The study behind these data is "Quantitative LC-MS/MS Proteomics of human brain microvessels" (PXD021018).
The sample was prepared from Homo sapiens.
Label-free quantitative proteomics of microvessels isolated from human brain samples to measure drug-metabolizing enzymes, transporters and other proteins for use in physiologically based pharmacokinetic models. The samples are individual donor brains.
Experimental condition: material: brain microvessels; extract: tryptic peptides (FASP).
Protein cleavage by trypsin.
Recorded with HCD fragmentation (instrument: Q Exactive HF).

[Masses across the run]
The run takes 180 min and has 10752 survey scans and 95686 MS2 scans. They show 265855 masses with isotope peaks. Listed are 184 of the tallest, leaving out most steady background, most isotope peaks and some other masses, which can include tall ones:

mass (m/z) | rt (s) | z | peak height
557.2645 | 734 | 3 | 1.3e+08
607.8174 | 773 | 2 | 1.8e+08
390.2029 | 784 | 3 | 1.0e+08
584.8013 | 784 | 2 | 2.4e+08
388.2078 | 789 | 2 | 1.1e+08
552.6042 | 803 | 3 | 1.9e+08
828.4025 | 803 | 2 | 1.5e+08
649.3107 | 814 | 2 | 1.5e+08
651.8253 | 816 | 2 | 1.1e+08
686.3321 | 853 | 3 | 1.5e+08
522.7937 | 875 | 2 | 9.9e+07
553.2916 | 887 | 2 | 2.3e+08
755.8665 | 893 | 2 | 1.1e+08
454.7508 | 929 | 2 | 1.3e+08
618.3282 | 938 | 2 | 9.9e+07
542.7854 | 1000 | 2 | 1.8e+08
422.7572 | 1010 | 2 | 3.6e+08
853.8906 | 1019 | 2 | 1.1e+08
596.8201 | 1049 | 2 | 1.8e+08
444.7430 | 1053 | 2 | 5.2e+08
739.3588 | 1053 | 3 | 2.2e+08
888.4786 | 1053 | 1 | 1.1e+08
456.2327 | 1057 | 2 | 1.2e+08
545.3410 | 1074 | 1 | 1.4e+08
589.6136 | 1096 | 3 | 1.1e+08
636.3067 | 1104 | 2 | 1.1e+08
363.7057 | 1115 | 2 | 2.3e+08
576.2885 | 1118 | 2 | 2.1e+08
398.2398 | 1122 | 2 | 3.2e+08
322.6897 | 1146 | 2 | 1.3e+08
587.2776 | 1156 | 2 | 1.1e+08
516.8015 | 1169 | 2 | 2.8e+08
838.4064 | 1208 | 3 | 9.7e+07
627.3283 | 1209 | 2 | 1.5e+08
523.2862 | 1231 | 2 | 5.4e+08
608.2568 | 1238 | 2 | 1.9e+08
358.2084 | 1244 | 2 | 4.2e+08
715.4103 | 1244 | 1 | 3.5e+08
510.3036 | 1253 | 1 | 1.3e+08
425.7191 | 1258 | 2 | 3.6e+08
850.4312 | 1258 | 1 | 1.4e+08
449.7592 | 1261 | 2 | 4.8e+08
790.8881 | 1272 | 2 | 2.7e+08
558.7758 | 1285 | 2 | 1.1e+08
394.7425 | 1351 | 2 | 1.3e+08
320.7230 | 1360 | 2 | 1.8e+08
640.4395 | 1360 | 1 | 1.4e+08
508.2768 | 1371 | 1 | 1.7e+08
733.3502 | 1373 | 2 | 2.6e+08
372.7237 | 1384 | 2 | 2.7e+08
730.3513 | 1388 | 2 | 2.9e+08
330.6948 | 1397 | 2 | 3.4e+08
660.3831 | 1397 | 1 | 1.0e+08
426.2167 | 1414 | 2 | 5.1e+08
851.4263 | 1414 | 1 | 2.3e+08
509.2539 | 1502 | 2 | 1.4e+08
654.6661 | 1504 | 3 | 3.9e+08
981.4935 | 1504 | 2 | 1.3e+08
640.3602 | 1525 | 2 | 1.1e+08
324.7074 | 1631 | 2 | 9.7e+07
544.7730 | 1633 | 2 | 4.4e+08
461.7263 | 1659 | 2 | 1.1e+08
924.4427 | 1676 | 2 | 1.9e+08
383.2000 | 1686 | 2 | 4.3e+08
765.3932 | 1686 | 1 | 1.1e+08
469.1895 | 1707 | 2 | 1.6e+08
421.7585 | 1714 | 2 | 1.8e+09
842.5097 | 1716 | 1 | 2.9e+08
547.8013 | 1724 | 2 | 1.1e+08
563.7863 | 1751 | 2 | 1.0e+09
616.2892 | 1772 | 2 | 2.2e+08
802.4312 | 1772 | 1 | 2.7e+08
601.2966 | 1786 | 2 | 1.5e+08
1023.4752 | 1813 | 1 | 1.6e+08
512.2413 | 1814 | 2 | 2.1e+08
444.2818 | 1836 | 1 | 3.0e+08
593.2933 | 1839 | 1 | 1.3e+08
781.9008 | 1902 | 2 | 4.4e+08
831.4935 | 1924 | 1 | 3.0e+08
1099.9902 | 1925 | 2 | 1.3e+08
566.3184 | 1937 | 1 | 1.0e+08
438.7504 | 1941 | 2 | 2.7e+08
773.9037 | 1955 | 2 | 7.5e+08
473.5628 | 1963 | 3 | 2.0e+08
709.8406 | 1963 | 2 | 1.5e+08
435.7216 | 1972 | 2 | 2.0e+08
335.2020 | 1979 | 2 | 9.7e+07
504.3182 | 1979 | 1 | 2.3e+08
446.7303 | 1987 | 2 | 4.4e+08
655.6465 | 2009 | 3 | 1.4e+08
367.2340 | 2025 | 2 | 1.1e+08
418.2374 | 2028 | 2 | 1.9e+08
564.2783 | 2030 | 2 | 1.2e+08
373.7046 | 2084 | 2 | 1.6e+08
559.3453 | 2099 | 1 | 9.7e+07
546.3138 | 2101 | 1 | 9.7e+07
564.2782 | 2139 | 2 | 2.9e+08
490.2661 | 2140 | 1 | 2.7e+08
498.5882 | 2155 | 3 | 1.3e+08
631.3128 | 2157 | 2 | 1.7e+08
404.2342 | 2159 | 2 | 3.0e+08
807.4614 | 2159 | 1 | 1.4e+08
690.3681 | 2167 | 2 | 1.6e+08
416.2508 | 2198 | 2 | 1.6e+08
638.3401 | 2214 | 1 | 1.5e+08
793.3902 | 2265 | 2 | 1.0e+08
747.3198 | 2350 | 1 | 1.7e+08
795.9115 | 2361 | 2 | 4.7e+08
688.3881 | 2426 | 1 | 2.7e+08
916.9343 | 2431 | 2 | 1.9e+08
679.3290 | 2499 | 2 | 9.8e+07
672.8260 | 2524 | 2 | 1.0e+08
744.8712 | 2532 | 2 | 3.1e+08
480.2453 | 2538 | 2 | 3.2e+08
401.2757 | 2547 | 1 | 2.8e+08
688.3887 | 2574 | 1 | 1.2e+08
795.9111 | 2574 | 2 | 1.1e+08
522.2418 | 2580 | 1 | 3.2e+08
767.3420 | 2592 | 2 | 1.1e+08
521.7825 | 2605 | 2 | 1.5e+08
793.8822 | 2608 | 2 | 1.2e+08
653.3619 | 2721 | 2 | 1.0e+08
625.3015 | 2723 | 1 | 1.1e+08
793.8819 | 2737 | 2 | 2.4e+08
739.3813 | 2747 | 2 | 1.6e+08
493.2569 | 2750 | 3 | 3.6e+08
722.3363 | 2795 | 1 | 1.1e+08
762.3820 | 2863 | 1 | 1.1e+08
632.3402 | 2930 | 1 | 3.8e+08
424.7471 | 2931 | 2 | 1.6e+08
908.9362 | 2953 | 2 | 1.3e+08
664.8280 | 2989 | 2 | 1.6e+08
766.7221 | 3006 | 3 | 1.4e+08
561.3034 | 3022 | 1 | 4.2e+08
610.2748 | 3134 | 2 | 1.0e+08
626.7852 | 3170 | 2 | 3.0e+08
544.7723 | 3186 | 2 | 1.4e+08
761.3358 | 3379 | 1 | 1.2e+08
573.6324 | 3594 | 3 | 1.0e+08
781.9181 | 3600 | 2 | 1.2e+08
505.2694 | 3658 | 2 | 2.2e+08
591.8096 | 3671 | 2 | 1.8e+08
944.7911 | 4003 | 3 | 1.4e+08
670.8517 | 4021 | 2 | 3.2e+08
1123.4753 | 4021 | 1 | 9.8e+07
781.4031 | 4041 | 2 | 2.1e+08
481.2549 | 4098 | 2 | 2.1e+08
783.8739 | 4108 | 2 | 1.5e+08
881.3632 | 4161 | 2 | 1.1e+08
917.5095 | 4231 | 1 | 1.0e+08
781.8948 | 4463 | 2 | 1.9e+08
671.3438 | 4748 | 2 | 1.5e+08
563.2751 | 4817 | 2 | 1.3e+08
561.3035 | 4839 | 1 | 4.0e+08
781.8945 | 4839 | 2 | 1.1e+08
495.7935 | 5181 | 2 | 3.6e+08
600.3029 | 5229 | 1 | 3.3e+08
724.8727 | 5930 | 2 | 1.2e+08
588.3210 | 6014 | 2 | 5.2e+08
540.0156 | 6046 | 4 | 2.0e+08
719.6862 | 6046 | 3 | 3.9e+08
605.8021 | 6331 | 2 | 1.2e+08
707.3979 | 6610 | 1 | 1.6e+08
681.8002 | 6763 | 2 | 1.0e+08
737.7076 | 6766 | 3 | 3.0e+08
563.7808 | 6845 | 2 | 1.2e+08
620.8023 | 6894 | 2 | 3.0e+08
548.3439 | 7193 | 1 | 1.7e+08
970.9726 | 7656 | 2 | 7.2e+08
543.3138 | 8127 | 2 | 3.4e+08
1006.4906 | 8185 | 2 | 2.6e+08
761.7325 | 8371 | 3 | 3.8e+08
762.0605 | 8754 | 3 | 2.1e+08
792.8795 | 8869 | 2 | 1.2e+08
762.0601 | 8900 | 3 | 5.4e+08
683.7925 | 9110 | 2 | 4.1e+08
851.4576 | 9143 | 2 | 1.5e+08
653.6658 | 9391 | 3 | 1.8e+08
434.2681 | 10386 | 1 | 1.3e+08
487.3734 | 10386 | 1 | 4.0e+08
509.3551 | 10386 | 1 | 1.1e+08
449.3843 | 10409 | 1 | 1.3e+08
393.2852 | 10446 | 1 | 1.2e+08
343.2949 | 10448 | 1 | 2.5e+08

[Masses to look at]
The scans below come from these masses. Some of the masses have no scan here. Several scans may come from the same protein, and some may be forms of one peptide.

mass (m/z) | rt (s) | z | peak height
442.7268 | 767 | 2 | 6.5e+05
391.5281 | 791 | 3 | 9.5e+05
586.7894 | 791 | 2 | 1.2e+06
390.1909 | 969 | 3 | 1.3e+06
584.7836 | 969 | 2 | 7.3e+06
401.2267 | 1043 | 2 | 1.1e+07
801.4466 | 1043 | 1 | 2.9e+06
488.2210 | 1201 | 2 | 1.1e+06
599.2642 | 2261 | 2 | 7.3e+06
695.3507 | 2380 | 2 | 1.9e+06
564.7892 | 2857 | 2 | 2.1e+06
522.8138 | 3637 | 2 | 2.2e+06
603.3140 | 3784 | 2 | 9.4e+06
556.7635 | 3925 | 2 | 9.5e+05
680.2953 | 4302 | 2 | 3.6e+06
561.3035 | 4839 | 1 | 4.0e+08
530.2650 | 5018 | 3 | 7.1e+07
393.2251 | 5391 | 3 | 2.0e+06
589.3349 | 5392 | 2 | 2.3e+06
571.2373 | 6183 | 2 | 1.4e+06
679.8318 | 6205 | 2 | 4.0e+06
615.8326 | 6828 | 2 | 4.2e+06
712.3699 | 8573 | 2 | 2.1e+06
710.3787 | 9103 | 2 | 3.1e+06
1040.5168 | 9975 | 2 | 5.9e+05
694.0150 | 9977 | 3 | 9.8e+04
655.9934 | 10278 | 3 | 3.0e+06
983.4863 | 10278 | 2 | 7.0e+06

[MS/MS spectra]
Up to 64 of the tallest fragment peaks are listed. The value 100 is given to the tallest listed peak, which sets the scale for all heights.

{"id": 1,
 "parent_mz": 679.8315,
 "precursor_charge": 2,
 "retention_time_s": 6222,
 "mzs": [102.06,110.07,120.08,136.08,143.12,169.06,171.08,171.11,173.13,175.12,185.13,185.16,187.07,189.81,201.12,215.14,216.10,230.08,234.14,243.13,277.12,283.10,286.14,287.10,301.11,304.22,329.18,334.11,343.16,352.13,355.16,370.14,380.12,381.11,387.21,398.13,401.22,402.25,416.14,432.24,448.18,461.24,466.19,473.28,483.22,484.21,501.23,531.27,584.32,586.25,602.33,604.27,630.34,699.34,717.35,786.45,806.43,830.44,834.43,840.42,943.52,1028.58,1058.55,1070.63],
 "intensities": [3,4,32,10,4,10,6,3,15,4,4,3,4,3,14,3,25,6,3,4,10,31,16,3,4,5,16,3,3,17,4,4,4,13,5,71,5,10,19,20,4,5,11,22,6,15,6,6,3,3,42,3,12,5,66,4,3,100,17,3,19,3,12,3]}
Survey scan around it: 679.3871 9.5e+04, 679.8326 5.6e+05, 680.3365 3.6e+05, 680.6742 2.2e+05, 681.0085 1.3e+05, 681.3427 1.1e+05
Assigned peaks: 402.25 [y3 +NRL] | 473.28 [y4 +A] | 602.33 [y5 +E] | 717.35 [y6 +D] | 830.44 [y7 +L] | 943.52 [y8 +I] | 1058.55 [y9 +D] | 187.07 [b2 +EG] | 301.11 [b3 +N] | 416.14 [b4 +D] | 584.32 [y5-H2O] | 699.34 [y6-H2O] | 169.06 [b2-H2O] | 283.10 [b3-H2O] | 398.13 [b4-H2O] | 102.06 [a1] | 230.08 [ND internal] | 287.10 [GND internal] | 343.16 [NDI internal]
Sequence: EGNDILDEANRL [secure, 99%]
Source protein: Laminin subunit alpha-2 (LAMA2, P24043)

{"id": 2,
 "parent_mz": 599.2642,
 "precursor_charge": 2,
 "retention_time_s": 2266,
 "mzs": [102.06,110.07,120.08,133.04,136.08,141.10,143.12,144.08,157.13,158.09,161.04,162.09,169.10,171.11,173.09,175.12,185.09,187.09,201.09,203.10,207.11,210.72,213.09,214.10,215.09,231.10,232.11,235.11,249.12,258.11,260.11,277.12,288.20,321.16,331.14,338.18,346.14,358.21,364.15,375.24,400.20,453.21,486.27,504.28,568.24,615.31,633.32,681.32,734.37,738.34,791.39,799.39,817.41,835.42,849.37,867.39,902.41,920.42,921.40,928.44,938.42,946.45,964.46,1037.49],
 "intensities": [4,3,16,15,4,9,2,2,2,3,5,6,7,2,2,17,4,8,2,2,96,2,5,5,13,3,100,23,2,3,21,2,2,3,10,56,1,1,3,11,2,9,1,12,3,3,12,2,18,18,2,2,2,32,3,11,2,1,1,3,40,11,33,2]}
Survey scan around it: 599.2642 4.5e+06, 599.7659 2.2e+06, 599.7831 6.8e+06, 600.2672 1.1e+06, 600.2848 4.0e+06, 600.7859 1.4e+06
Assigned peaks: 175.12 [y1 +R] | 338.18 [y2 +Y] | 453.21 [y3 +D] | 568.24 [y4 +D] | 681.32 [y5 +L] | 738.34 [y6 +G] | 867.39 [y7 +E] | 938.42 [y8 +A] | 1037.49 [y9 +V] | 260.11 [b2 +C(+57.02)V] | 331.14 [b3 +A] | 158.09 [y1-NH3] | 321.16 [y2-NH3] | 849.37 [y7-H2O] | 920.42 [y8-H2O] | 921.40 [y8-NH3] | 133.04 [a1] | 232.11 [a2] | 143.12 [VA-CO internal] | 171.11 [VA internal] | 173.09 [AE-CO internal] | 201.09 [AE internal] | 258.11 [AEG internal] | 102.06 [immonium E] | 136.08 [immonium Y]
Sequence: C(+57.02)VAEGLDDYR [secure, 99%]
Source protein: Laminin subunit alpha-2 (LAMA2, P24043)

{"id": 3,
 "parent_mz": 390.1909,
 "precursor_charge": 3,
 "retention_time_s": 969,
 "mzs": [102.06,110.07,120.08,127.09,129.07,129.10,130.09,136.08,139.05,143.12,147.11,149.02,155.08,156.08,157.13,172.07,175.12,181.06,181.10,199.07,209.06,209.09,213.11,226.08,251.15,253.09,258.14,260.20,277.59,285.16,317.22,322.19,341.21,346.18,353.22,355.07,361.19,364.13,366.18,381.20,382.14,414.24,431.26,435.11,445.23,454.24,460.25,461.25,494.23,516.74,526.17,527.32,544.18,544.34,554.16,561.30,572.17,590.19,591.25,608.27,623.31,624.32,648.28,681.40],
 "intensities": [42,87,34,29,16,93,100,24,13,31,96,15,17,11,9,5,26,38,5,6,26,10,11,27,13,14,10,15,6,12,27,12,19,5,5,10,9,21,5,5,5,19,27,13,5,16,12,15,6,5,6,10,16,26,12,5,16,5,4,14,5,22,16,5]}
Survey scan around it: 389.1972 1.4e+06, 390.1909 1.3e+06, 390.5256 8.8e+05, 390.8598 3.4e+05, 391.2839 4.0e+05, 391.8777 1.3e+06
Assigned peaks: 147.11 [y1 +K] | 260.20 [y2 +L] | 317.22 [y3 +G] | 431.26 [y4 +N] | 544.34 [y5 +L] | 681.40 [y6 +H] | 341.21 [y6++] | 129.10 [y1-H2O] | 130.09 [y1-NH3] | 414.24 [y4-NH3] | 527.32 [y5-NH3] | 454.24 [y8-H2O++] | 226.08 [b2-H2O] | 102.06 [a1] | 172.07 [NG internal] | 251.15 [HL internal] | 253.09 [DH internal] | 285.16 [LNG internal] | 364.13 [EDH-H2O internal] | 366.18 [DHL internal] | 382.14 [EDH internal] | 110.07 [immonium H]
Sequence: ENEDHLNGLK [secure, 99%]
Source protein: Laminin subunit alpha-2 (LAMA2, P24043)

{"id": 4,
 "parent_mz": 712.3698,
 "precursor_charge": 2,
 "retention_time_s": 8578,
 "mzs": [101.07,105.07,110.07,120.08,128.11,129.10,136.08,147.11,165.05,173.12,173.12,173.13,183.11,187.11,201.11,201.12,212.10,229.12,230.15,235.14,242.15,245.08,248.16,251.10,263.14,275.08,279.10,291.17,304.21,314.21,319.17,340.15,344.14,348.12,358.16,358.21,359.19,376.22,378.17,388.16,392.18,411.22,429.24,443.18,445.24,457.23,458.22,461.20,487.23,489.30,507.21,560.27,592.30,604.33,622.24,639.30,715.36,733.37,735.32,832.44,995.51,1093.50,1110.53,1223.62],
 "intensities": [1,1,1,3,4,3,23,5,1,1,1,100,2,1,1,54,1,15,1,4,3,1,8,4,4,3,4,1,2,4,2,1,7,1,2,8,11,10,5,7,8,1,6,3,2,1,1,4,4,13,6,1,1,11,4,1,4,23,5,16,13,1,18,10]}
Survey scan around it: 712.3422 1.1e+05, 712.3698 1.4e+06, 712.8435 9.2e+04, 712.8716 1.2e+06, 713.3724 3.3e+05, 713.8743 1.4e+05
Assigned peaks: 147.11 [y1 +K] | 248.16 [y2 +T] | 376.22 [y3 +Q] | 489.30 [y4 +I] | 604.33 [y5 +D] | 733.37 [y6 +E] | 832.44 [y7 +V] | 995.51 [y8 +Y] | 1110.53 [y9 +D] | 1223.62 [y10 +I] | 201.12 [b2 +SI] | 314.21 [b3 +I] | 429.24 [b4 +D] | 592.30 [b5 +Y] | 129.10 [y1-H2O] | 230.15 [y2-H2O] | 358.21 [y3-H2O] | 359.19 [y3-NH3] | 715.36 [y6-H2O] | 1093.50 [y9-NH3] | 183.11 [b2-H2O] | 411.22 [b4-H2O] | 173.13 [a2] | 229.12 [ID internal] | 235.14 [YV-CO internal] | 242.15 [IQ internal] | 245.08 [ED internal] | 251.10 [DY-CO internal] | 263.14 [YV internal] | 279.10 [DY internal] | 340.15 [EDI-H2O internal] | 344.14 [VED internal] | 358.16 [EDI internal] | 378.17 [DYV internal] | 392.18 [IDY internal] | 457.23 [VEDI internal] | 458.22 [DIQT internal] | 507.21 [DYVE internal] | 101.07 [immonium Q] | 136.08 [immonium Y]
Sequence: SIIDYVEDIQTK [secure, 99%]
Source protein: Laminin subunit alpha-2 (LAMA2, P24043)

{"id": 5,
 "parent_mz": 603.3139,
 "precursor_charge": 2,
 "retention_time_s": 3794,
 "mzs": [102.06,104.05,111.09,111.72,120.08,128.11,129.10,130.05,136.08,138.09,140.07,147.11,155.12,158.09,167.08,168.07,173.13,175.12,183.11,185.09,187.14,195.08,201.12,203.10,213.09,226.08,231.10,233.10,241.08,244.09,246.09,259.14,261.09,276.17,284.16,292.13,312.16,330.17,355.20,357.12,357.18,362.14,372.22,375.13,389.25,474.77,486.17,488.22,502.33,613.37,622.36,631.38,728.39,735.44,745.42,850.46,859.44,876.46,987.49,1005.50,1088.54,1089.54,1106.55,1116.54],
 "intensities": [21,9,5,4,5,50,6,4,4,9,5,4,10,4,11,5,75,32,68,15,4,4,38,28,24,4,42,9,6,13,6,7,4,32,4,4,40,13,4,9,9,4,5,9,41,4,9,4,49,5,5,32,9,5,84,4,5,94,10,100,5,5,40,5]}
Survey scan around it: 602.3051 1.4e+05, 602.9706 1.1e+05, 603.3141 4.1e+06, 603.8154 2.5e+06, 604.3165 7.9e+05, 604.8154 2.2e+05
Assigned peaks: 175.12 [y1 +R] | 276.17 [y2 +T] | 389.25 [y3 +L] | 502.33 [y4 +L] | 631.38 [y5 +E] | 745.42 [y6 +N] | 876.46 [y7 +M] | 1005.50 [y8 +E] | 1106.55 [y9 +T] | 201.12 [b2 +VT] | 330.17 [b3 +E] | 158.09 [y1-NH3] | 259.14 [y2-NH3] | 372.22 [y3-NH3] | 613.37 [y5-H2O] | 728.39 [y6-NH3] | 859.44 [y7-NH3] | 987.49 [y8-H2O] | 1088.54 [y9-H2O] | 183.11 [b2-H2O] | 312.16 [b3-H2O] | 173.13 [a2] | 203.10 [TE-CO internal] | 213.09 [TE-H2O internal] | 226.08 [NE-H2O internal] | 231.10 [TE internal] | 233.10 [EM-CO internal] | 244.09 [NE internal] | 246.09 [MN internal] | 261.09 [EM internal] | 357.12 [EMN-H2O internal] | 357.18 [NEL internal] | 362.14 [TEM internal] | 375.13 [EMN internal] | 488.22 [MNEL internal] | 102.06 [immonium E] | 104.05 [immonium M] | 1089.54 [y9-H2O isotope]
Sequence: VTEMNELLTR [secure, 99%]
Source protein: Laminin subunit alpha-2 (LAMA2, P24043)

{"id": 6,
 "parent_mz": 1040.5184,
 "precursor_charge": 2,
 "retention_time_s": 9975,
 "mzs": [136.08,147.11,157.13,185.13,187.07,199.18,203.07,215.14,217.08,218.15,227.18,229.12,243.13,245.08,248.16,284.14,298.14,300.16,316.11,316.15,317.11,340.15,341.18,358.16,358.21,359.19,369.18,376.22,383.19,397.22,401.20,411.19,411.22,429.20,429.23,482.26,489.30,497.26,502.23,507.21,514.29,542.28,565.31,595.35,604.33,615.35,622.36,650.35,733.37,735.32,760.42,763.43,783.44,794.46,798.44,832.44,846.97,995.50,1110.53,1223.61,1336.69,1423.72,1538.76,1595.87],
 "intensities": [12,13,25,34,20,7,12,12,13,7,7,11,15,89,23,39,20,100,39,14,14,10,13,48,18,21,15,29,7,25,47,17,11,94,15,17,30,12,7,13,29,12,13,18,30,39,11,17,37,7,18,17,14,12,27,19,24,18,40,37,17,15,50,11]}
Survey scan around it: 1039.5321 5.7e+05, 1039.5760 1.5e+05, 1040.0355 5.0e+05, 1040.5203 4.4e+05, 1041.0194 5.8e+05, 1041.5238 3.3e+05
Compared with scan 4, the neutral mass is about 656.30 Da heavier. The peaks in common include scan 4's y3, y4, y5, y6, y7, y8, y9 and y10.
Assigned peaks: 147.11 [y1 +K] | 248.16 [y2 +T] | 376.22 [y3 +Q] | 489.30 [y4 +I] | 604.33 [y5 +D] | 733.37 [y6 +E] | 832.44 [y7 +V] | 995.50 [y8 +Y] | 1110.53 [y9 +D] | 1223.61 [y10 +I] | 1336.69 [y11 +I] | 1423.72 [y12 +S] | 1538.76 [y13 +N(+0.98)] | 185.13 [b2 +LA] | 300.16 [b3 +D] | 429.20 [b4 +E] | 542.28 [b5 +I] | 358.21 [y3-H2O] | 359.19 [y3-NH3] | 411.19 [b4-H2O] | 157.13 [a2] | 401.20 [a4] | 514.29 [a5] | 187.07 [AD internal] | 199.18 [II-CO internal] | 203.07 [N(+0.98)S internal] | 215.14 [EI-CO internal] | 217.08 [DE-CO internal] | 227.18 [II internal] | 229.12 [IN(+0.98) internal] | 243.13 [EI internal] | 245.08 [DE internal] | 298.14 [IN(+0.98)S-H2O internal] | 316.11 [ADE internal] | 316.15 [IN(+0.98)S internal] | 340.15 [DEI-H2O internal] | 358.16 [DEI internal] | 429.23 [IN(+0.98)SI internal] | 507.21 [DYVE internal] | 136.08 [immonium Y]
Sequence: LADEIN(+0.98)SIIDYVEDIQTK [secure, 99%]
Source protein: Laminin subunit alpha-2 (LAMA2, P24043)

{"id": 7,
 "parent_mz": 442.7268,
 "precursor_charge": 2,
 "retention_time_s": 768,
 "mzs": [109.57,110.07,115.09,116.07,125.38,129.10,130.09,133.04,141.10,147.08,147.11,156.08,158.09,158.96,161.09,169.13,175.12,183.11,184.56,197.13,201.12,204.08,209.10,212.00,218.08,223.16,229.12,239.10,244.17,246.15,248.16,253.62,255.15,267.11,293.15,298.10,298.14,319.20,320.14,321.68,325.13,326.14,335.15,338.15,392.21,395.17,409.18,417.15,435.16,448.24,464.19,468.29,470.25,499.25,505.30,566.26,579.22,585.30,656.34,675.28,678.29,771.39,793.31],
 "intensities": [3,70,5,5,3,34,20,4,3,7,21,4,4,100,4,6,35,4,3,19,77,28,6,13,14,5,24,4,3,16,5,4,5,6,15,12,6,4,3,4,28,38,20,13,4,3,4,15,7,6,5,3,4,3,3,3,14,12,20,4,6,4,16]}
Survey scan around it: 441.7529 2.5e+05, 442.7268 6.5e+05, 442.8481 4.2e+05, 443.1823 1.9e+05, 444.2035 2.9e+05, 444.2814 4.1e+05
Assigned peaks: 147.11 [y1 +K] | 248.16 [y2 +T] | 319.20 [y3 +A] | 448.24 [y4 +E] | 585.30 [y5 +H] | 293.15 [y5++] | 656.34 [y6 +A] | 229.12 [b2 +DL] | 566.26 [b5 +AHE] | 129.10 [y1-H2O] | 130.09 [y1-NH3] | 201.12 [a2] | 320.14 [AHE-H2O internal] | 338.15 [AHE internal] | 409.18 [AHEA internal] | 110.07 [immonium H]
Sequence: DLAHEATK [secure, 99%]
Source protein: Laminin subunit alpha-2 (LAMA2, P24043)

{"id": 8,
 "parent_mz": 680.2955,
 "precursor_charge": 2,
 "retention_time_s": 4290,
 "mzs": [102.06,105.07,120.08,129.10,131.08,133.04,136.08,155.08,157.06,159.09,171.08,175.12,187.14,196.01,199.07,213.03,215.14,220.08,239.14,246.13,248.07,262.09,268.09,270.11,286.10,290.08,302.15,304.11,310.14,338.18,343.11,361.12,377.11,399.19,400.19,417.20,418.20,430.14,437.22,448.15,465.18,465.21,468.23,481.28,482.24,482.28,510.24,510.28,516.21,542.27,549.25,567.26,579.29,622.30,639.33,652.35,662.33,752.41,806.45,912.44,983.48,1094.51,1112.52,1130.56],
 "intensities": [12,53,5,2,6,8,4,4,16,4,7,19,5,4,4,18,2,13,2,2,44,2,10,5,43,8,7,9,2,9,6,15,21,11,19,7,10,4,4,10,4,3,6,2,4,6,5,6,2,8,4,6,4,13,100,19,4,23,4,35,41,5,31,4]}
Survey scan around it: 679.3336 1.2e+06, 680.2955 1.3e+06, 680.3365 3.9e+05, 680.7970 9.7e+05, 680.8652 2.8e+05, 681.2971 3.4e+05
Assigned peaks: 175.12 [y1 +R] | 338.18 [y2 +Y] | 542.27 [y4 +GF] | 639.33 [y5 +P] | 752.41 [y6 +L] | 912.44 [y7 +C(+57.02)] | 983.48 [y8 +A] | 1112.52 [y9 +E] | 248.07 [b2 +SC(+57.02)] | 377.11 [b3 +E] | 448.15 [b4 +A] | 468.23 [y3-NH3] | 622.30 [y5-NH3] | 1094.51 [y9-H2O] | 430.14 [b4-H2O] | 220.08 [a2] | 155.08 [PG internal] | 262.09 [C(+57.02)E-CO internal] | 290.08 [C(+57.02)E internal] | 302.15 [PGF internal] | 343.11 [C(+57.02)EA-H2O internal] | 361.12 [C(+57.02)EA internal] | 465.21 [PGFY internal] | 102.06 [immonium E] | 120.08 [immonium F] | 133.04 [immonium C(cam)] | 136.08 [immonium Y]
Sequence: SC(+57.02)EAC(+57.02)LPGFYR [secure, 99%]
Source protein: Laminin subunit alpha-2 (LAMA2, P24043)

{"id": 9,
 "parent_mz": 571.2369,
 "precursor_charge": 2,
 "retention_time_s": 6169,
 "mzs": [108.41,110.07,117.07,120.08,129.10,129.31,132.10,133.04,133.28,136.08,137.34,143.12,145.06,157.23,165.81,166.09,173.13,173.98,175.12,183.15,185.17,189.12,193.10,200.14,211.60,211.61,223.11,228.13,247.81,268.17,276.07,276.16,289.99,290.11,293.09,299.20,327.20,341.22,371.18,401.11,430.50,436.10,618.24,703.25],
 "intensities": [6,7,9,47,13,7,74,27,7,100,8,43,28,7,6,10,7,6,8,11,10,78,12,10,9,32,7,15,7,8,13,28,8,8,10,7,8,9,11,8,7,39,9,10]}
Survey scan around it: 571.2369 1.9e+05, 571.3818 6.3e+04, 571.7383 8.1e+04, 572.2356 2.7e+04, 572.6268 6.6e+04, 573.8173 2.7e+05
Assigned peaks: 132.10 [y1 +L] | 189.12 [y2 +G] | 276.16 [y3 +S] | 276.07 [b2 +C(+57.02)D] | 436.10 [b3 +C(+57.02)] | 703.25 [b6 +PLG] | 133.04 [a1] | 117.07 [SG-CO internal] | 145.06 [SG internal] | 268.17 [PLG internal] | 371.18 [C(+57.02)PL internal] | 136.08 [immonium Y]
Sequence: C(+57.02)DC(+57.02)PLGYSGL [secure, 99%]
Source protein: Laminin subunit alpha-2 (LAMA2, P24043)

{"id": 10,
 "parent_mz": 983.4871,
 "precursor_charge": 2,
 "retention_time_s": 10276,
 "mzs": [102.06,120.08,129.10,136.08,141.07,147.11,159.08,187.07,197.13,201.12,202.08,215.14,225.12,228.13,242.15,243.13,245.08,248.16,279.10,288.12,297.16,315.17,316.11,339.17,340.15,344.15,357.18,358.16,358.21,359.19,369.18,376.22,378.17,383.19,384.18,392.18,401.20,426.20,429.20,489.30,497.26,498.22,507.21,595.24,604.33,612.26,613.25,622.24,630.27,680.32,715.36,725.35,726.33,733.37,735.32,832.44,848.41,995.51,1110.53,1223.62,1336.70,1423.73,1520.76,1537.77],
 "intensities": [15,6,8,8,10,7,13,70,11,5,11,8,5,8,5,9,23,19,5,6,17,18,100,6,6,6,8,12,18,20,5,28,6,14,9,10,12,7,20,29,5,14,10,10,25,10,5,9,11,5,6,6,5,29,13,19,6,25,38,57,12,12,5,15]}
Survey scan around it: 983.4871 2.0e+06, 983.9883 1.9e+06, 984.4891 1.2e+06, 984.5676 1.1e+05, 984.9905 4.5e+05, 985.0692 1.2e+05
Relative to scan 4, this peptide measures about 542.23 Da heavier. The peaks in common include scan 4's y3, y4, y5, y6, y7, y8, y9 and y10.
Assigned peaks: 147.11 [y1 +K] | 248.16 [y2 +T] | 376.22 [y3 +Q] | 489.30 [y4 +I] | 604.33 [y5 +D] | 733.37 [y6 +E] | 832.44 [y7 +V] | 995.51 [y8 +Y] | 1110.53 [y9 +D] | 1223.62 [y10 +I] | 1336.70 [y11 +I] | 1423.73 [y12 +S] | 1537.77 [y13 +N] | 187.07 [b2 +AD] | 316.11 [b3 +E] | 429.20 [b4 +I] | 630.27 [b6 +NS] | 129.10 [y1-H2O] | 358.21 [y3-H2O] | 359.19 [y3-NH3] | 715.36 [y6-H2O] | 1520.76 [y13-NH3] | 612.26 [b6-H2O] | 613.25 [b6-NH3] | 725.35 [b7-H2O] | 726.33 [b7-NH3] | 159.08 [a2] | 288.12 [a3] | 401.20 [a4] | 201.12 [SI internal] | 202.08 [NS internal] | 215.14 [EI-CO internal] | 225.12 [EI-H2O internal] | 228.13 [IN internal] | 242.15 [IQ internal] | 243.13 [EI internal] | 245.08 [DE internal] | 279.10 [DY internal] | 297.16 [INS-H2O internal] | 315.17 [INS internal] | 339.17 [EIN-H2O internal] | 340.15 [DEI-H2O internal] | 344.15 [VED internal] | 357.18 [EIN internal] | 358.16 [DEI internal] | 378.17 [DYV internal] | 392.18 [IDY internal] | 507.21 [DYVE internal] | 102.06 [immonium E] | 136.08 [immonium Y]
Sequence: ADEINSIIDYVEDIQTK [secure, 99%]
Source protein: Laminin subunit alpha-2 (LAMA2, P24043)

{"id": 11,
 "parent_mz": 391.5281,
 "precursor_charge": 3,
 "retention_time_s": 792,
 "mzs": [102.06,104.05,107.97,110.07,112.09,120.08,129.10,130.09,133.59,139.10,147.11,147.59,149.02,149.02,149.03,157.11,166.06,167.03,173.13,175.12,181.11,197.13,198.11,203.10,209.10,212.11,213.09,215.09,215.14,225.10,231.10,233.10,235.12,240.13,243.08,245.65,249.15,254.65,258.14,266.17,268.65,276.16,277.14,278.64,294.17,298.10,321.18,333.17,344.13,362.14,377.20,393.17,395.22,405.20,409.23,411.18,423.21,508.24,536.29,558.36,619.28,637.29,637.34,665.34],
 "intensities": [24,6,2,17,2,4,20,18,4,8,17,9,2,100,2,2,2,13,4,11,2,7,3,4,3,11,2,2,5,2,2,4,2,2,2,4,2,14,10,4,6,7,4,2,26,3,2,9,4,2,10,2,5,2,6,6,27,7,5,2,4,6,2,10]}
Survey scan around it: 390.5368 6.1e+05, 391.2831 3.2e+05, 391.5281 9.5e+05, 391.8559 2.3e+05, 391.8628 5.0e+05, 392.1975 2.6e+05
Assigned peaks: 147.11 [y1 +K] | 276.16 [y2 +E] | 377.20 [y3 +T] | 508.24 [y4 +M] | 637.29 [y5 +E] | 294.17 [b2 +RH] | 147.59 [b2++] | 423.21 [b3 +E] | 212.11 [b3++] | 536.29 [b4 +I] | 268.65 [b4++] | 665.34 [b5 +E] | 333.17 [b5++] | 129.10 [y1-H2O] | 130.09 [y1-NH3] | 258.14 [y2-H2O] | 619.28 [y5-H2O] | 277.14 [b2-NH3] | 405.20 [b3-H2O] | 203.10 [b3-H2O++] | 266.17 [a2] | 395.22 [a3] | 637.34 [a5] | 213.09 [TE-H2O internal] | 215.09 [MT-H2O internal] | 231.10 [TE internal] | 233.10 [MT internal] | 344.13 [EMT-H2O internal] | 362.14 [EMT internal] | 102.06 [immonium E] | 104.05 [immonium M] | 110.07 [immonium H] | 112.09 [immonium R-NH3]
Sequence: RHEIEMTEK [secure, 99%]
Source protein: Laminin subunit alpha-2 (LAMA2, P24043)

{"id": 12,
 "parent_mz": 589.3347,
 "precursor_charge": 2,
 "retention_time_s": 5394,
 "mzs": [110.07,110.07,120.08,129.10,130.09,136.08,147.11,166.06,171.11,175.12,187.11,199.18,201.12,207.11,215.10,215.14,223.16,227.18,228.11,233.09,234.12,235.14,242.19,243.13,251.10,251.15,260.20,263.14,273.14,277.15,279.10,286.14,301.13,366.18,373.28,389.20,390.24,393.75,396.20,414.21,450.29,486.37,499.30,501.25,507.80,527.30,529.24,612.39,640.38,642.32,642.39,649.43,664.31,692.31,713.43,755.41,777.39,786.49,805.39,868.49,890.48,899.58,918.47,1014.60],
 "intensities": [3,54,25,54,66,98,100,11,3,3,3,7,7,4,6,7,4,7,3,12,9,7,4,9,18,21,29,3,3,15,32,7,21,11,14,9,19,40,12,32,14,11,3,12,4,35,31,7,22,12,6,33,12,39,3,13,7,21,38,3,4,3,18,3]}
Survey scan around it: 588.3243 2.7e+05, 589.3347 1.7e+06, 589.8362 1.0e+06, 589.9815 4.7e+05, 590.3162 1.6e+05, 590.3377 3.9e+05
Assigned peaks: 147.11 [y1 +K] | 260.20 [y2 +I] | 373.28 [y3 +L] | 486.37 [y4 +I] | 649.43 [y5 +Y] | 786.49 [y6 +H] | 393.75 [y6++] | 899.58 [y7 +I] | 450.29 [y7++] | 1014.60 [y8 +D] | 507.80 [y8++] | 279.10 [b2 +YD] | 529.24 [b4 +IH] | 692.31 [b5 +Y] | 805.39 [b6 +I] | 918.47 [b7 +L] | 129.10 [y1-H2O] | 130.09 [y1-NH3] | 242.19 [y2-H2O] | 251.10 [a2] | 501.25 [a4] | 664.31 [a5] | 777.39 [a6] | 890.48 [a7] | 199.18 [IL-CO internal] | 223.16 [IH-CO internal] | 227.18 [IL internal] | 251.15 [IH internal] | 273.14 [HY-CO internal] | 277.15 [YI internal] | 301.13 [HY internal] | 366.18 [DIH internal] | 390.24 [YIL internal] | 414.21 [IHY internal] | 527.30 [IHYI internal] | 110.07 [immonium H] | 136.08 [immonium Y]
Sequence: YDIHYILIK [secure, 99%]
Source protein: Laminin subunit alpha-2 (LAMA2, P24043)

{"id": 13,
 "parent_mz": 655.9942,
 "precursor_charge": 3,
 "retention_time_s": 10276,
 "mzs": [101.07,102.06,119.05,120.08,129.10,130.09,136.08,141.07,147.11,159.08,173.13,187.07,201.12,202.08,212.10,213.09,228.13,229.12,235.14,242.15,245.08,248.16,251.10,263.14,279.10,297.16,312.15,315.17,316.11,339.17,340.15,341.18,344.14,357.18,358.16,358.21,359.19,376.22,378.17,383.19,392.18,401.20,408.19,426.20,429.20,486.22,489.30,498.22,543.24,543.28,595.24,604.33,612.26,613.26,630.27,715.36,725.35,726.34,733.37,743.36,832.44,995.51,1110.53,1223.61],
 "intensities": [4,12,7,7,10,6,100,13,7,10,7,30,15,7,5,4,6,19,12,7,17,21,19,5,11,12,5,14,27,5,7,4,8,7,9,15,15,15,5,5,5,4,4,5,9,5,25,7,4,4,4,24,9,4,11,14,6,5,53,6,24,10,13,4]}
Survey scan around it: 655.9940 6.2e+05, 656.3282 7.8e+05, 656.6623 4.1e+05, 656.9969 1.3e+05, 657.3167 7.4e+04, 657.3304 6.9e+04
The same neutral mass as scan 10, in a different charge state and at about the same time. Shared peaks include scan 10's y3, y4, y5, y6, y7, y8, y9 and y10.
Assigned peaks: 147.11 [y1 +K] | 248.16 [y2 +T] | 376.22 [y3 +Q] | 489.30 [y4 +I] | 604.33 [y5 +D] | 733.37 [y6 +E] | 832.44 [y7 +V] | 995.51 [y8 +Y] | 1110.53 [y9 +D] | 1223.61 [y10 +I] | 187.07 [b2 +AD] | 316.11 [b3 +E] | 429.20 [b4 +I] | 543.24 [b5 +N] | 630.27 [b6 +S] | 743.36 [b7 +I] | 129.10 [y1-H2O] | 130.09 [y1-NH3] | 358.21 [y3-H2O] | 359.19 [y3-NH3] | 715.36 [y6-H2O] | 612.26 [b6-H2O] | 725.35 [b7-H2O] | 726.34 [b7-NH3] | 159.08 [a2] | 401.20 [a4] | 173.13 [SI-CO internal] | 201.12 [SI internal] | 202.08 [NS internal] | 228.13 [IN internal] | 229.12 [ID internal] | 235.14 [YV-CO internal] | 242.15 [IQ internal] | 245.08 [DE internal] | 251.10 [DY-CO internal] | 263.14 [YV internal] | 279.10 [DY internal] | 297.16 [INS-H2O internal] | 315.17 [INS internal] | 339.17 [EIN-H2O internal] | 340.15 [DEI-H2O internal] | 344.14 [VED internal] | 357.18 [EIN internal] | 358.16 [DEI internal] | 378.17 [DYV internal] | 392.18 [IDY internal] | 486.22 [EDIQ internal] | 101.07 [immonium Q] | 102.06 [immonium E] | 136.08 [immonium Y]
Sequence: ADEINSIIDYVEDIQTK [secure, 99%]
Source protein: Laminin subunit alpha-2 (LAMA2, P24043)

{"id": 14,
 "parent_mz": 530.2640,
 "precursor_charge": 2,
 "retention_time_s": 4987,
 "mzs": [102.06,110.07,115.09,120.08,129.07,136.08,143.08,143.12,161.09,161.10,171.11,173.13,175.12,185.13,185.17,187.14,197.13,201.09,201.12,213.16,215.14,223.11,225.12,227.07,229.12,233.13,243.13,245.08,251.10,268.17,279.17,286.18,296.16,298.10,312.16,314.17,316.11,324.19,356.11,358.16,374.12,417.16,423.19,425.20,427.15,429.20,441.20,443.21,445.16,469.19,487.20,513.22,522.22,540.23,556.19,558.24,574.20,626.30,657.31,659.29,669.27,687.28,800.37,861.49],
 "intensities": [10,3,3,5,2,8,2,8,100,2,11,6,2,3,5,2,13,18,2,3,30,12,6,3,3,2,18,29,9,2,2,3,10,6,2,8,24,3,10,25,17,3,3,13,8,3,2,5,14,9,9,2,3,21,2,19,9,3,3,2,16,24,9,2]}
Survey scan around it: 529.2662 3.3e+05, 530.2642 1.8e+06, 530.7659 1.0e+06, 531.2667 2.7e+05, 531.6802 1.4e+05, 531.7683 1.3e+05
Assigned peaks: 161.09 [y2 +AA] | 243.13 [b2 +EI] | 314.17 [b3 +A] | 443.21 [b4 +E] | 558.24 [b5 +D] | 687.28 [b6 +E] | 800.37 [b7 +L] | 143.08 [y2-H2O] | 225.12 [b2-H2O] | 296.16 [b3-H2O] | 425.20 [b4-H2O] | 540.23 [b5-H2O] | 669.27 [b6-H2O] | 102.06 [a1] | 215.14 [a2] | 286.18 [a3] | 659.29 [a6] | 143.12 [VA-CO internal] | 171.11 [VA internal] | 185.13 [IA internal] | 185.17 [LV-CO internal] | 201.09 [AE internal] | 213.16 [LV internal] | 227.07 [ED-H2O internal] | 245.08 [ED internal] | 298.10 [AED-H2O internal] | 316.11 [AED internal] | 356.11 [EDE-H2O internal] | 358.16 [DEL internal] | 374.12 [EDE internal] | 429.20 [IAED internal] | 445.16 [AEDE internal] | 487.20 [EDEL internal]
Sequence: EIAEDELVAA [secure, 99%]
Source protein: Laminin subunit alpha-2 (LAMA2, P24043)

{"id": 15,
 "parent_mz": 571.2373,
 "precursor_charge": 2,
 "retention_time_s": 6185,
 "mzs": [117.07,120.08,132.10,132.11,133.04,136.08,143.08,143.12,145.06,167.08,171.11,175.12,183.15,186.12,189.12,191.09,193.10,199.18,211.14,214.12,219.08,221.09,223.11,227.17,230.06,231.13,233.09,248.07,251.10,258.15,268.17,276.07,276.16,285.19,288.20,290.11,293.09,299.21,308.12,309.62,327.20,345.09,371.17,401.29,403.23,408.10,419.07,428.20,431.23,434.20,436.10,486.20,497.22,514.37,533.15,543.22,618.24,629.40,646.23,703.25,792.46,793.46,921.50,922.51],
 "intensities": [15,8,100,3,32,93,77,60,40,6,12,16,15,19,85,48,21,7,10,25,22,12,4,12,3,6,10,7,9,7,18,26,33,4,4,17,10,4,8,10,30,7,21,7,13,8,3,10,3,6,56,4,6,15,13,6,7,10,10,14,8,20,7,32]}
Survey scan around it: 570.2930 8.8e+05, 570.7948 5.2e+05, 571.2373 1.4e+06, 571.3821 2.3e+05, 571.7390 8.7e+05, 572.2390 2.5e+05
The same precursor as scan 9 and at about the same time. Shared peaks include scan 9's b2, b3, b6, y1, y2 and y3.
Assigned peaks: 132.10 [y1 +L] | 189.12 [y2 +G] | 276.16 [y3 +S] | 276.07 [b2 +C(+57.02)D] | 436.10 [b3 +C(+57.02)] | 533.15 [b4 +P] | 646.23 [b5 +L] | 703.25 [b6 +G] | 171.11 [y2-H2O] | 258.15 [y3-H2O] | 133.04 [a1] | 248.07 [a2] | 408.10 [a3] | 618.24 [a5] | 268.17 [PLG internal] | 290.11 [GYS-H2O internal] | 308.12 [GYS internal] | 371.17 [C(+57.02)PL internal] | 428.20 [C(+57.02)PLG internal] | 431.23 [PLGY internal] | 486.20 [DC(+57.02)PL internal] | 136.08 [immonium Y]
Sequence: C(+57.02)DC(+57.02)PLGYSGL [secure, 99%]
Source protein: Laminin subunit alpha-2 (LAMA2, P24043)

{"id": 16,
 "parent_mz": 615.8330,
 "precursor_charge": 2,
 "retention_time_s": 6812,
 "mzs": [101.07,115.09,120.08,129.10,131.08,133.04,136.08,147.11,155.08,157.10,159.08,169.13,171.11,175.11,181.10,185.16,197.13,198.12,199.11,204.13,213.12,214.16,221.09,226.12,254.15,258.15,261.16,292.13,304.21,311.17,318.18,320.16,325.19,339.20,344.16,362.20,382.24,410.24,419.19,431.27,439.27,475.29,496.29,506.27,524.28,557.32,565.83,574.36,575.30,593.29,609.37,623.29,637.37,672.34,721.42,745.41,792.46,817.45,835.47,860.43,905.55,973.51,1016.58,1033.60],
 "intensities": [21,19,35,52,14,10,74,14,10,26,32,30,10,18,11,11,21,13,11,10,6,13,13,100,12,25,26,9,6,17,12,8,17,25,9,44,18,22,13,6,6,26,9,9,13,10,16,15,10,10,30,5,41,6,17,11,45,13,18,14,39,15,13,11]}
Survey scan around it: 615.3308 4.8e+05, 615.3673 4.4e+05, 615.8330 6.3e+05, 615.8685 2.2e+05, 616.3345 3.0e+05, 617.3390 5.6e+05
Assigned peaks: 147.11 [y1 +K] | 575.30 [y5] | 745.41 [y7 +GI] | 860.43 [y8 +D] | 973.51 [y9 +L] | 159.08 [b2 +SA] | 258.15 [b3 +V] | 129.10 [y1-H2O] | 131.08 [a2]
Sequence: SAVLDGILDEAK [probable, 85%]
Source protein: Laminin subunit alpha-2 (LAMA2, P24043)

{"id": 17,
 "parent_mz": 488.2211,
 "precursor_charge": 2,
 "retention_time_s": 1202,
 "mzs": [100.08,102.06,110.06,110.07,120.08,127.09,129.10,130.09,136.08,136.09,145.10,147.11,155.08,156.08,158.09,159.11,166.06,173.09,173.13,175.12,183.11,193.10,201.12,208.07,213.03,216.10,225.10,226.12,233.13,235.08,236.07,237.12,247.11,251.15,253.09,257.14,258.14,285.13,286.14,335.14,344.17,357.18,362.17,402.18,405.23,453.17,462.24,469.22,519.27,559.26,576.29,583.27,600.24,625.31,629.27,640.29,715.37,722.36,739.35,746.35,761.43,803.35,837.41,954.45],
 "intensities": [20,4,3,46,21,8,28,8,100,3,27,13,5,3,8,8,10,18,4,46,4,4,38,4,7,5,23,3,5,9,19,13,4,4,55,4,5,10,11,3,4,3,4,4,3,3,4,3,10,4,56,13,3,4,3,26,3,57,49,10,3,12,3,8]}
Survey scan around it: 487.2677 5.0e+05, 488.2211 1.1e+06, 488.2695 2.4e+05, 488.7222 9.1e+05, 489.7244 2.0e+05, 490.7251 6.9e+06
Assigned peaks: 175.12 [y1 +R] | 469.22 [y3 +FM(+15.99)] | 583.27 [y4 +N] | 640.29 [y5 +G] | 803.35 [y6 +Y] | 402.18 [y6++] | 173.09 [b2 +AT] | 158.09 [y1-NH3] | 405.23 [y3-CH4SO] | 519.27 [y4-CH4SO] | 576.29 [y5-CH4SO] | 739.35 [y6-CH4SO] | 155.08 [b2-H2O] | 145.10 [a2] | 335.14 [YGN internal] | 120.08 [immonium F] | 136.08 [immonium Y]
Sequence: ATYGNFM(+15.99)R [secure, 98%]
Source protein: Laminin subunit alpha-2 (LAMA2, P24043)

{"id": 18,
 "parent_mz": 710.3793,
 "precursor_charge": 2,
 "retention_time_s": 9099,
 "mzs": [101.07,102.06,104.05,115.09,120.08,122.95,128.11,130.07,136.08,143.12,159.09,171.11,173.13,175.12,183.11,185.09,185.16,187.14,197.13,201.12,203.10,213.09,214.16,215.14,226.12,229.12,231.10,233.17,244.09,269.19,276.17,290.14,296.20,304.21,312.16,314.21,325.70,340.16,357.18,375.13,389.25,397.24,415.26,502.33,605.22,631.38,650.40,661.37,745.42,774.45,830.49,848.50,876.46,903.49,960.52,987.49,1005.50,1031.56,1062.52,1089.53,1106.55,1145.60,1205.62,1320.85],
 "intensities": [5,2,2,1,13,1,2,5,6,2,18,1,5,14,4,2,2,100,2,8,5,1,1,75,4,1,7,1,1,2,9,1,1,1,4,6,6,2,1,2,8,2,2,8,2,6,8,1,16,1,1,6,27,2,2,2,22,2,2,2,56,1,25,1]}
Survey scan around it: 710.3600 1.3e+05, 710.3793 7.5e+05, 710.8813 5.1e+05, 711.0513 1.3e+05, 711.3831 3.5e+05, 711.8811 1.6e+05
Relative to scan 5, this peptide measures about 214.13 Da heavier. Shared peaks include that scan's y2, y3, y4, y5, y6, y7, y8 and y9. Moved by the same mass: scan 5's b2 to 415.26 (b4 here).
Assigned peaks: 175.12 [y1 +R] | 276.17 [y2 +T] | 389.25 [y3 +L] | 502.33 [y4 +L] | 631.38 [y5 +E] | 745.42 [y6 +N] | 876.46 [y7 +M] | 1005.50 [y8 +E] | 1106.55 [y9 +T] | 1205.62 [y10 +V] | 215.14 [b2 +TL] | 314.21 [b3 +V] | 415.26 [b4 +T] | 987.49 [y8-H2O] | 1089.53 [y9-NH3] | 197.13 [b2-H2O] | 296.20 [b3-H2O] | 397.24 [b4-H2O] | 187.14 [a2] | 173.13 [VT-CO internal] | 183.11 [VT-H2O internal] | 201.12 [VT internal] | 203.10 [TE-CO internal] | 213.09 [TE-H2O internal] | 231.10 [TE internal] | 244.09 [NE internal] | 357.18 [NEL internal] | 375.13 [EMN internal] | 102.06 [immonium E] | 104.05 [immonium M]
Sequence: TLVTEMNELLTR [secure, 99%]
Source protein: Laminin subunit alpha-2 (LAMA2, P24043)

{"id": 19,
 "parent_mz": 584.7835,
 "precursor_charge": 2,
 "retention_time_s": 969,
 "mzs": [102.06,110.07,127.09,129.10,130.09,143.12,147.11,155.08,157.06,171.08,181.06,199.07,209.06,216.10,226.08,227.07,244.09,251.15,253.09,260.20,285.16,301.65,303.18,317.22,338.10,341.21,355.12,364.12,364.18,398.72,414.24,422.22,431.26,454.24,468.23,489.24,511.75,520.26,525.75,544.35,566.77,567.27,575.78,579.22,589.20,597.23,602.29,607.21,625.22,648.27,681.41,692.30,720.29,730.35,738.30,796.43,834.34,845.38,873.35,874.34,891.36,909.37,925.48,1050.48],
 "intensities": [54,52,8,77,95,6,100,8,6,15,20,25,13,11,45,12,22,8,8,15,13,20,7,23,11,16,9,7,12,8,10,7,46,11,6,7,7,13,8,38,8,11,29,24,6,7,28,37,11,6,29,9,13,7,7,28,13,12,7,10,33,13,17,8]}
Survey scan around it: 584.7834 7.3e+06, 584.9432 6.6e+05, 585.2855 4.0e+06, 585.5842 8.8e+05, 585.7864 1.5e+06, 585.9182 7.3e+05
Same neutral mass as scan 3, at another charge and at about the same time. Recurring here: that scan's y1, y2, y3, y4, y5, y6 and y6++.
Assigned peaks: 147.11 [y1 +K] | 260.20 [y2 +L] | 317.22 [y3 +G] | 431.26 [y4 +N] | 544.35 [y5 +L] | 681.41 [y6 +H] | 341.21 [y6++] | 796.43 [y7 +D] | 398.72 [y7++] | 925.48 [y8 +E] | 520.26 [y9++ +N] | 244.09 [b2 +EN] | 625.22 [b5 +EDH] | 738.30 [b6 +L] | 909.37 [b8 +NG] | 129.10 [y1-H2O] | 130.09 [y1-NH3] | 414.24 [y4-NH3] | 454.24 [y8-H2O++] | 511.75 [y9-NH3++] | 226.08 [b2-H2O] | 227.07 [b2-NH3] | 355.12 [b3-H2O] | 607.21 [b5-H2O] | 720.29 [b6-H2O] | 834.34 [b7-H2O] | 891.36 [b8-H2O] | 102.06 [a1] | 216.10 [a2] | 597.23 [a5] | 575.78 [precursor-H2O++] | 251.15 [HL internal] | 253.09 [DH internal] | 285.16 [LNG internal] | 422.22 [HLNG internal] | 110.07 [immonium H]
Sequence: ENEDHLNGLK [secure, 99%]
Source protein: Laminin subunit alpha-2 (LAMA2, P24043)

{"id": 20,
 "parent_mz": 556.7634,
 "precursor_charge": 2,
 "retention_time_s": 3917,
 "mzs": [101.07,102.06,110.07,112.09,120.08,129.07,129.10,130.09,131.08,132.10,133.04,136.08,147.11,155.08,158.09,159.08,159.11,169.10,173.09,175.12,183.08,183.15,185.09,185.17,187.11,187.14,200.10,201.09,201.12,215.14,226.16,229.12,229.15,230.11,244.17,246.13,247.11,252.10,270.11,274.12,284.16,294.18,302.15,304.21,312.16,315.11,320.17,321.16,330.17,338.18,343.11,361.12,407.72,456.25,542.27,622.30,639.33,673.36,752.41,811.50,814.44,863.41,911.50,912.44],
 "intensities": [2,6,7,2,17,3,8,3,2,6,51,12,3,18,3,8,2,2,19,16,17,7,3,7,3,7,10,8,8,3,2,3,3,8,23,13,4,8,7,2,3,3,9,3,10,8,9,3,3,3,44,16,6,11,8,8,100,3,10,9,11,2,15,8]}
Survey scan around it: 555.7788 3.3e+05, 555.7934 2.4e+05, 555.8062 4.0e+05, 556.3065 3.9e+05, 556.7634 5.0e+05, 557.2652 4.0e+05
Relative to scan 8, the neutral mass is about 247.06 Da lighter. Recurring here: that scan's y1, y2, y4, y5, y6 and y7. Moved by the same mass: that scan's b4 to 201.09 (b2 here).
Assigned peaks: 175.12 [y1 +R] | 338.18 [y2 +Y] | 542.27 [y4 +GF] | 639.33 [y5 +P] | 320.17 [y5++] | 752.41 [y6 +L] | 912.44 [y7 +C(+57.02)] | 201.09 [b2 +EA] | 361.12 [b3 +C(+57.02)] | 158.09 [y1-NH3] | 321.16 [y2-NH3] | 622.30 [y5-NH3] | 183.08 [b2-H2O] | 343.11 [b3-H2O] | 102.06 [a1] | 173.09 [a2] | 155.08 [PG internal] | 246.13 [C(+57.02)L-CO internal] | 274.12 [C(+57.02)L internal] | 302.15 [PGF internal] | 112.09 [immonium R-NH3] | 120.08 [immonium F] | 133.04 [immonium C(cam)] | 136.08 [immonium Y]
Sequence: EAC(+57.02)LPGFYR [secure, 99%]
Source protein: Laminin subunit alpha-2 (LAMA2, P24043)

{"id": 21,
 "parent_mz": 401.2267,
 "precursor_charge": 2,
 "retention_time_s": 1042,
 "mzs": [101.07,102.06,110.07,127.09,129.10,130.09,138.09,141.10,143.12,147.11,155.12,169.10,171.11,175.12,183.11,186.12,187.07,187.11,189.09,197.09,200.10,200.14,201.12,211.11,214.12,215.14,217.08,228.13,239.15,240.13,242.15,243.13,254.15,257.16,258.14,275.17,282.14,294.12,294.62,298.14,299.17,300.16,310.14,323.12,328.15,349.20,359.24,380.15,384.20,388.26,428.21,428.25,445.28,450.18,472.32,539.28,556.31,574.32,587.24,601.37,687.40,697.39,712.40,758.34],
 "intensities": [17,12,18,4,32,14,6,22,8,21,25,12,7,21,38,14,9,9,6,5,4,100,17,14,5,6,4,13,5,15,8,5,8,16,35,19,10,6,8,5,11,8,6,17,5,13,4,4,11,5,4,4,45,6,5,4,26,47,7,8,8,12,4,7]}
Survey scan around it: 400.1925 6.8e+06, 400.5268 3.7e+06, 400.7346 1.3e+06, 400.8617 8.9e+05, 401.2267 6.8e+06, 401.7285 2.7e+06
Assigned peaks: 147.11 [y1 +K] | 275.17 [y2 +Q] | 388.26 [y3 +L] | 445.28 [y4 +G] | 574.32 [y5 +E] | 687.40 [y6 +L] | 228.13 [b2 +NL] | 129.10 [y1-H2O] | 130.09 [y1-NH3] | 257.16 [y2-H2O] | 258.14 [y2-NH3] | 428.25 [y4-NH3] | 556.31 [y5-H2O] | 211.11 [b2-NH3] | 200.14 [a2] | 143.12 [GL-CO internal] | 171.11 [GL internal] | 187.07 [EG internal] | 215.14 [LE-CO internal] | 242.15 [LQ internal] | 243.13 [LE internal] | 282.14 [LEG-H2O internal] | 299.17 [GLQ internal] | 300.16 [LEG internal] | 428.21 [EGLQ internal] | 101.07 [immonium Q] | 102.06 [immonium E]
Sequence: NLEGLQK [secure, 99%]
Source protein: Laminin subunit alpha-2 (LAMA2, P24043)

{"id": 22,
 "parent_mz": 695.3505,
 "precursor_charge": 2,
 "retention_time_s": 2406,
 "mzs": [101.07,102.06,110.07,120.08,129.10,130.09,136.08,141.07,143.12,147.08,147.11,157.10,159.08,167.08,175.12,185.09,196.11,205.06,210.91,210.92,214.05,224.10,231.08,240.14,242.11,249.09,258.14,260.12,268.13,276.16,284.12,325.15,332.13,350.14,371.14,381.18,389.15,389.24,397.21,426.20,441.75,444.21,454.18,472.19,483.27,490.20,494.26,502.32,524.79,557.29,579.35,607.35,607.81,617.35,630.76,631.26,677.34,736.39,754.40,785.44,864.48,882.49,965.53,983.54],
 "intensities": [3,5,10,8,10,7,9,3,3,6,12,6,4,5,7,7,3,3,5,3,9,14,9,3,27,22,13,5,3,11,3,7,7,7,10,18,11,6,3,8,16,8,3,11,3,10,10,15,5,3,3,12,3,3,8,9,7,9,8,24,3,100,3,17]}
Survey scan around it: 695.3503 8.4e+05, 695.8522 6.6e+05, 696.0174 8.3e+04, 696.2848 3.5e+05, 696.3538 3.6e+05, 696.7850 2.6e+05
Assigned peaks: 147.11 [y1 +K] | 276.16 [y2 +E] | 389.24 [y3 +I] | 502.32 [y4 +L] | 617.35 [y5 +D] | 785.44 [y7 +PA] | 882.49 [y8 +P] | 441.75 [y8++] | 983.54 [y9 +T] | 159.08 [b2 +GT] | 260.12 [b3 +T] | 129.10 [y1-H2O] | 130.09 [y1-NH3] | 258.14 [y2-H2O] | 864.48 [y8-H2O] | 965.53 [y9-H2O] | 483.27 [y9-H2O++] | 141.07 [b2-H2O] | 242.11 [b3-H2O] | 389.15 [b4-H2O] | 444.21 [b5-CH4SO] | 490.20 [b5-H2O] | 231.08 [TM(+15.99)-H2O internal] | 249.09 [TM(+15.99) internal] | 284.12 [PAD internal] | 332.13 [TTM(+15.99)-H2O internal] | 350.14 [TTM(+15.99) internal] | 381.18 [PPAD internal] | 397.21 [PADL internal] | 494.26 [PPADL internal] | 607.35 [PPADLI internal] | 102.06 [immonium E]
Sequence: GTTM(+15.99)TPPADLIEK [secure, 99%]
Source protein: Laminin subunit alpha-2 (LAMA2, P24043)

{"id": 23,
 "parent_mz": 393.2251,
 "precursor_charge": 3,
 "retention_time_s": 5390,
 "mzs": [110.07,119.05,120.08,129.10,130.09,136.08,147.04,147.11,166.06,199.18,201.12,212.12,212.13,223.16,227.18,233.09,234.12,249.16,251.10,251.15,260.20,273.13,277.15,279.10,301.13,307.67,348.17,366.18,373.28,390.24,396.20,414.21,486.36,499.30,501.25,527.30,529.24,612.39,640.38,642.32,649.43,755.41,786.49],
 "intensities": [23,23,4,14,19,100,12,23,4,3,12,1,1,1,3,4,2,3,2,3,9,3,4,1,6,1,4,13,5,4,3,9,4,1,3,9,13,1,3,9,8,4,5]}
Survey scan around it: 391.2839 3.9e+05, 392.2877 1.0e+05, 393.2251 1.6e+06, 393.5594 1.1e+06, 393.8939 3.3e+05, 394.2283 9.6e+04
Same neutral mass as scan 12, at another charge and at about the same time. Shared peaks include scan 12's b2, b4, y1, y2, y3, y4, y5 and y6.
Assigned peaks: 147.11 [y1 +K] | 260.20 [y2 +I] | 373.28 [y3 +L] | 486.36 [y4 +I] | 649.43 [y5 +Y] | 786.49 [y6 +H] | 279.10 [b2 +YD] | 529.24 [b4 +IH] | 129.10 [y1-H2O] | 130.09 [y1-NH3] | 251.10 [a2] | 501.25 [a4] | 199.18 [IL-CO internal] | 223.16 [IH-CO internal] | 227.18 [IL internal] | 249.16 [YI-CO internal] | 251.15 [IH internal] | 273.13 [HY-CO internal] | 277.15 [YI internal] | 301.13 [HY internal] | 366.18 [DIH internal] | 390.24 [YIL internal] | 414.21 [IHY internal] | 527.30 [IHYI internal] | 110.07 [immonium H] | 136.08 [immonium Y]
Sequence: YDIHYILIK [secure, 99%]
Source protein: Laminin subunit alpha-2 (LAMA2, P24043)

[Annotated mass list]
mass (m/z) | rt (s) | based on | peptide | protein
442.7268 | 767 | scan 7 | DLAHEATK | LAMA2
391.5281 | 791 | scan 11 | RHEIEMTEK | LAMA2
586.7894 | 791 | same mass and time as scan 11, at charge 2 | RHEIEMTEK | LAMA2
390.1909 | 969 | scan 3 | ENEDHLNGLK | LAMA2
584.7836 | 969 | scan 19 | ENEDHLNGLK | LAMA2
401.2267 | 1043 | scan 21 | NLEGLQK | LAMA2
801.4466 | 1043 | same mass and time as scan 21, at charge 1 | NLEGLQK | LAMA2
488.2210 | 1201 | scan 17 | ATYGNFM(+15.99)R | LAMA2
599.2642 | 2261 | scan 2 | C(+57.02)VAEGLDDYR | LAMA2
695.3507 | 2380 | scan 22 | GTTM(+15.99)TPPADLIEK | LAMA2
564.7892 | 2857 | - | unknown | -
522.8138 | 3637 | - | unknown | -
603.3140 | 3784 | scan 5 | VTEMNELLTR | LAMA2
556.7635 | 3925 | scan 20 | EAC(+57.02)LPGFYR | LAMA2
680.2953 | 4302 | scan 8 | SC(+57.02)EAC(+57.02)LPGFYR | LAMA2
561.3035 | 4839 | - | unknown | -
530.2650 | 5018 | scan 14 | EIAEDELVAA | LAMA2
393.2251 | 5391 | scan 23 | YDIHYILIK | LAMA2
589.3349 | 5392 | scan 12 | YDIHYILIK | LAMA2
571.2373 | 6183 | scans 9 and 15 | C(+57.02)DC(+57.02)PLGYSGL | LAMA2
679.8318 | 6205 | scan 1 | EGNDILDEANRL | LAMA2
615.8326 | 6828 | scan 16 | SAVLDGILDEAK | LAMA2
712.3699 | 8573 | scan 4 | SIIDYVEDIQTK | LAMA2
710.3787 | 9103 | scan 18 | TLVTEMNELLTR | LAMA2
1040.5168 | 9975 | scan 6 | LADEIN(+0.98)SIIDYVEDIQTK | LAMA2
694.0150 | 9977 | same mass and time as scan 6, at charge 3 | LADEIN(+0.98)SIIDYVEDIQTK | LAMA2
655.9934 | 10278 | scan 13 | ADEINSIIDYVEDIQTK | LAMA2
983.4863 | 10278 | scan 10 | ADEINSIIDYVEDIQTK | LAMA2

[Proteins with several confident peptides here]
- Scans 1, 2, 3, 4, 5, 6, 7, 8, 9, 10, 11, 12, 13, 14, 15, 16, 17, 18, 19, 20, 21, 22 and 23: 19 peptides of Laminin subunit alpha-2 (LAMA2, P24043). These scans cover residues 1301-1309, 1334-1350, 1367-1400, 1484-1493, 1642-1653, 1713-1719, 1738-1747, 1834-1862, 1904-1915, 1947-1954 and 1990-1999 of its 3122 residues.